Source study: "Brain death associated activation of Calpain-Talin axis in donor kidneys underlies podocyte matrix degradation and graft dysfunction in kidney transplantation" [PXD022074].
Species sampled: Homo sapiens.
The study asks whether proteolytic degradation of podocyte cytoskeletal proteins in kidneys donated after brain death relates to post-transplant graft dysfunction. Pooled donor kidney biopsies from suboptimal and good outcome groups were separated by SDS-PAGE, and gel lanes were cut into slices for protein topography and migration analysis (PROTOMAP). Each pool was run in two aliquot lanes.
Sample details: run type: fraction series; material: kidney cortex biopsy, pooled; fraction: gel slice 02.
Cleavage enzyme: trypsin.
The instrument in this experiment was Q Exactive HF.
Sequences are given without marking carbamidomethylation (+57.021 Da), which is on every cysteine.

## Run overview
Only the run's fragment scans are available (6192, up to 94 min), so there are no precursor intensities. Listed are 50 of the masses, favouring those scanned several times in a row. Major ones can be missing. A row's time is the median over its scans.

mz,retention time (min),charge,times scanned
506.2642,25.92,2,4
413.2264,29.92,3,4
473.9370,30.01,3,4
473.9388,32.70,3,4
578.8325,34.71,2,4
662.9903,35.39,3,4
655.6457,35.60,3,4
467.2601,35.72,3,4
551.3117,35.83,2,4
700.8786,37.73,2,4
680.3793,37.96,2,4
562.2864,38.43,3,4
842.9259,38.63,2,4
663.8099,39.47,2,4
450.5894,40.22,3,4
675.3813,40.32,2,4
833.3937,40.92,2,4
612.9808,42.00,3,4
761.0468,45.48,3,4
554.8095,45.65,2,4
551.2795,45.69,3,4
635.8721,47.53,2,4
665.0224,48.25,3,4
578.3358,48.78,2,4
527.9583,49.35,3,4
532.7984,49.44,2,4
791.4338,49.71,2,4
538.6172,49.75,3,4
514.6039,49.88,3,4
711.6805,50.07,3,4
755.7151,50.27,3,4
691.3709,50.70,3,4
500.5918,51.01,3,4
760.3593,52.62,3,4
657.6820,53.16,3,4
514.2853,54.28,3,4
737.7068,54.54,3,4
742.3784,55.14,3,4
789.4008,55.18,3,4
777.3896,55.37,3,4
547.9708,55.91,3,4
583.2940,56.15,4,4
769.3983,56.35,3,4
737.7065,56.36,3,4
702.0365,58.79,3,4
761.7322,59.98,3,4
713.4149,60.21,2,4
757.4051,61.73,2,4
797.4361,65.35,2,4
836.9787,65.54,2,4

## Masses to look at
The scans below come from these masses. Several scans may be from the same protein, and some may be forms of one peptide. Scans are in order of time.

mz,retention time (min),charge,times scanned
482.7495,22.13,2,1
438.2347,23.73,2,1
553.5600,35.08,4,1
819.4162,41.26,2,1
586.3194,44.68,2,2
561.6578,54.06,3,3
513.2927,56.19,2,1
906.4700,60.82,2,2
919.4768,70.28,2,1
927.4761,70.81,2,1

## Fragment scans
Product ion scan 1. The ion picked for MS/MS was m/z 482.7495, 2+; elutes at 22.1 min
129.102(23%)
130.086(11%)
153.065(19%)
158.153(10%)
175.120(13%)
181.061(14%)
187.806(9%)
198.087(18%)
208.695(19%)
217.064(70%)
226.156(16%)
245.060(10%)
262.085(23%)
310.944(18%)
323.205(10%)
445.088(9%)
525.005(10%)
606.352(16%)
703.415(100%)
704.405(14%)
ID: none found

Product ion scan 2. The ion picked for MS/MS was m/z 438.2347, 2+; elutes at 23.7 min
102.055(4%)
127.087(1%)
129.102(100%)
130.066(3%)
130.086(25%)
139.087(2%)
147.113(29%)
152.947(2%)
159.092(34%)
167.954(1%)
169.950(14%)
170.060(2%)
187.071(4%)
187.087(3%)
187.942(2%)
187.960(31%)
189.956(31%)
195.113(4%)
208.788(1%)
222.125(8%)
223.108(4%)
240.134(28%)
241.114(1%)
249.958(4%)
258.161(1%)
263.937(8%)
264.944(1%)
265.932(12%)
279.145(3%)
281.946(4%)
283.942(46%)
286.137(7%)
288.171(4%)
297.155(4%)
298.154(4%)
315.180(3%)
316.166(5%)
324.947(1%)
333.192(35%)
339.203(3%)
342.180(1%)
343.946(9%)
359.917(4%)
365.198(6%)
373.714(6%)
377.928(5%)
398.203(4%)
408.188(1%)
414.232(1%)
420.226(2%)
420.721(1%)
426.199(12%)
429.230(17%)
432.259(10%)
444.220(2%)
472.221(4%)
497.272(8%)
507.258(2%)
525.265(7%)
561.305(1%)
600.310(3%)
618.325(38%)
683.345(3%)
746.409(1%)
ID: EKGEVWK
Match probability: 99%
Peak identities:
- a1+, 102.055
- y1-H2O+, 129.102
- y1-NH3+, 130.086
- y1+, 147.113
- Imm-W, 159.092
- internal GE, 187.071
- b2-H2O+, 240.134
- internal GEV, 286.137
- b3-H2O+, 297.155
- y2-H2O+, 315.180
- y2-NH3+, 316.166
- y2+, 333.192
- y6-NH3++, 365.198
- y6++, 373.714
- internal KGEV, 414.232
- b4-H2O+, 426.199
- precursor-H2O++, 429.230
- y3+, 432.259
- internal GEVW, 472.221
- b5-H2O+, 525.265
- y4+, 561.305
- y5-H2O+, 600.310
- y5+, 618.325

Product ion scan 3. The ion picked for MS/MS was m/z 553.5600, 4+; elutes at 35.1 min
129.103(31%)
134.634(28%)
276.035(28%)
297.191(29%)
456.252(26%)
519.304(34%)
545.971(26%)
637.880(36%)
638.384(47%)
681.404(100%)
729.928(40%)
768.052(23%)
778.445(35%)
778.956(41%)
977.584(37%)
ID: ESVAATPPPSPSLPAKPKPPSR
Match probability: 90%
Peak identities:
- internal PAK, 297.191
- y4+, 456.252
- y15+++, 519.304
- y12++, 637.880
- y12++ isotope, 638.384
- y6+, 681.404
- y14++, 729.928
- y15++, 778.445
- y9+, 977.584

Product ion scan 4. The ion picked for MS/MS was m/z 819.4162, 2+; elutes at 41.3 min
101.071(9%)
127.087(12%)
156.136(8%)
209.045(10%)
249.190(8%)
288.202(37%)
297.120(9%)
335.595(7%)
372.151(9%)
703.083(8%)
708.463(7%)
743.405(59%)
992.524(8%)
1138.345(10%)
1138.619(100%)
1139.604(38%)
ID: DAQGQPQAVPVSGDLR
Match probability: 90%
Peak identities:
- Imm-Q, 101.071
- y2+, 288.202
- b3-H2O+, 297.120
- b4+, 372.151
- y7+, 743.405
- y11+, 1138.619

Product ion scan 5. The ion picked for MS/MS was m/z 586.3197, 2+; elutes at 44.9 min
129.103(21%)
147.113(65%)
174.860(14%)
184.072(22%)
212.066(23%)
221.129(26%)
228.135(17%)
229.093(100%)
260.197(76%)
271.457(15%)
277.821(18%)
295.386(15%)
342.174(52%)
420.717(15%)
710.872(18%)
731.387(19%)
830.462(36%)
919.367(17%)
ID: NNLVQEVDLK
Match probability: 99%
Peak identities:
- y1-H2O+, 129.103
- y1+, 147.113
- b2-NH3+, 212.066
- internal NL, 228.135
- b2+, 229.093
- y2+, 260.197
- b3+, 342.174
- y6+, 731.387
- y7+, 830.462

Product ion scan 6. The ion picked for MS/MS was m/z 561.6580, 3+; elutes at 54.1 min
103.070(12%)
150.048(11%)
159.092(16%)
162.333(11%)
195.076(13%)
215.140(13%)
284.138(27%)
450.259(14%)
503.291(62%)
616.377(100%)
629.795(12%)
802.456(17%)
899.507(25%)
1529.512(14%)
ID: EKTLVVNPWLTQVR
Match probability: 90%
Peak identities:
- Imm-W, 159.092
- internal TL, 215.140
- internal PW, 284.138
- y7++, 450.259
- y4+, 503.291
- y5+, 616.377
- y6+, 802.456
- y7+, 899.507

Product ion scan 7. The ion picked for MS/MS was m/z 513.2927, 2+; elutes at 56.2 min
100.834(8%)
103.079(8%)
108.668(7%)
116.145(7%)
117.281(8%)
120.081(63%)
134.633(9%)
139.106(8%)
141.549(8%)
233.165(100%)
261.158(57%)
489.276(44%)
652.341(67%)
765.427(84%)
ID: FLLYGLSGR
Match probability: 90%
Peak identities:
- Imm-F, 120.081
- a2+, 233.165
- b2+, 261.158
- y5+, 489.276
- y6+, 652.341
- y7+, 765.427

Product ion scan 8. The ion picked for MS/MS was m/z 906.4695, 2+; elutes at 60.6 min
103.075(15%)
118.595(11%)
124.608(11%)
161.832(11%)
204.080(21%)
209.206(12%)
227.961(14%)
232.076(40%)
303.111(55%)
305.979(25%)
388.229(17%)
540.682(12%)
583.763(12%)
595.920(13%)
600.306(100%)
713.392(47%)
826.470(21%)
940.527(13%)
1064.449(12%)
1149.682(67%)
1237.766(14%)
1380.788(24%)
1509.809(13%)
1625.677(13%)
ID: CAAEGSSPLLLLPDNVR
Match probability: 99%
Peak identities:
- a2+, 204.080
- b2+, 232.076
- b3+, 303.111
- y3+, 388.229
- y5+, 600.306
- y6+, 713.392
- y7+, 826.470
- y10+, 1149.682
- y13+, 1380.788
- y14+, 1509.809

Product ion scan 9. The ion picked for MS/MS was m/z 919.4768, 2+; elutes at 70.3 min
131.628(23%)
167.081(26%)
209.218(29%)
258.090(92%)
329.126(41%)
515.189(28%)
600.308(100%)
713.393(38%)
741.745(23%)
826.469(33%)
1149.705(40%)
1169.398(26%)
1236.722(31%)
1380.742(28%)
Against scan 8, this peptide measures about 26.01 Da heavier. The peaks in common include scan 8's y5+, y6+, y7+ and y10+. Moved by the same mass: scan 8's b2+ to 258.090, b3+ to 329.126.
ID: (+26)-CAAEGSSPLLLLPDNVR
Match probability: 90%
Peak identities:
- b2+, 258.090
- b3+, 329.126
- b5+, 515.189
- y5+, 600.308
- y6+, 713.393
- y7+, 826.469
- y10+, 1149.705
- y11+, 1236.722

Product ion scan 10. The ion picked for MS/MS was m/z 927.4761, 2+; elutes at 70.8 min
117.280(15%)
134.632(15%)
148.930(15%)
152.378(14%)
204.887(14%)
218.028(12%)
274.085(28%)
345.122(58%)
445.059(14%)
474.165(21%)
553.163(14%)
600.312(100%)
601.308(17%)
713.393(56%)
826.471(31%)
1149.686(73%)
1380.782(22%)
ID: (ac)-CAAEGSSPLLLLPDNVR
Match probability: 40%
Close rivals: other (prob. 60%)
Peak identities:
- b2+, 274.085
- b3+, 345.122
- b4+, 474.165
- y5+, 600.312
- y6+, 713.393
- y7+, 826.471
- y10+, 1149.686
- y13+, 1380.782

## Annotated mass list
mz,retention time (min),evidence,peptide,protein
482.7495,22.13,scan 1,unassigned,-
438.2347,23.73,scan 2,EKGEVWK,LRP2
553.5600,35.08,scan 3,ESVAATPPPSPSLPAKPKPPSR,LRP2
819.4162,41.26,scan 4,DAQGQPQAVPVSGDLR,TNXB
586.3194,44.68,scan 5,NNLVQEVDLK,LRP2
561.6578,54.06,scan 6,EKTLVVNPWLTQVR,LRP2
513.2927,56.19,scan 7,FLLYGLSGR,TNXB
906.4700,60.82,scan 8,CAAEGSSPLLLLPDNVR,LRP2
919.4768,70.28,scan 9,(+26)-CAAEGSSPLLLLPDNVR,LRP2
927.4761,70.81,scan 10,(ac)-CAAEGSSPLLLLPDNVR (only a guess),"LRP2, if the peptide is right"

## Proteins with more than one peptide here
- Scans 2, 3, 5, 6, 8 and 9: 5 peptides of Low-density lipoprotein receptor-related protein 2 (LRP2, P98164). These scans cover residues 4047-4063, 4128-4137, 4290-4296, 4306-4319 and 4607-4628 of its 4655 residues. Scan 10 may belong here too.
- Scans 4 and 7: 2 peptides of Tenascin-X (TNXB, P22105). These scans cover residues 3298-3313 and 3421-3429 of its 4244 residues.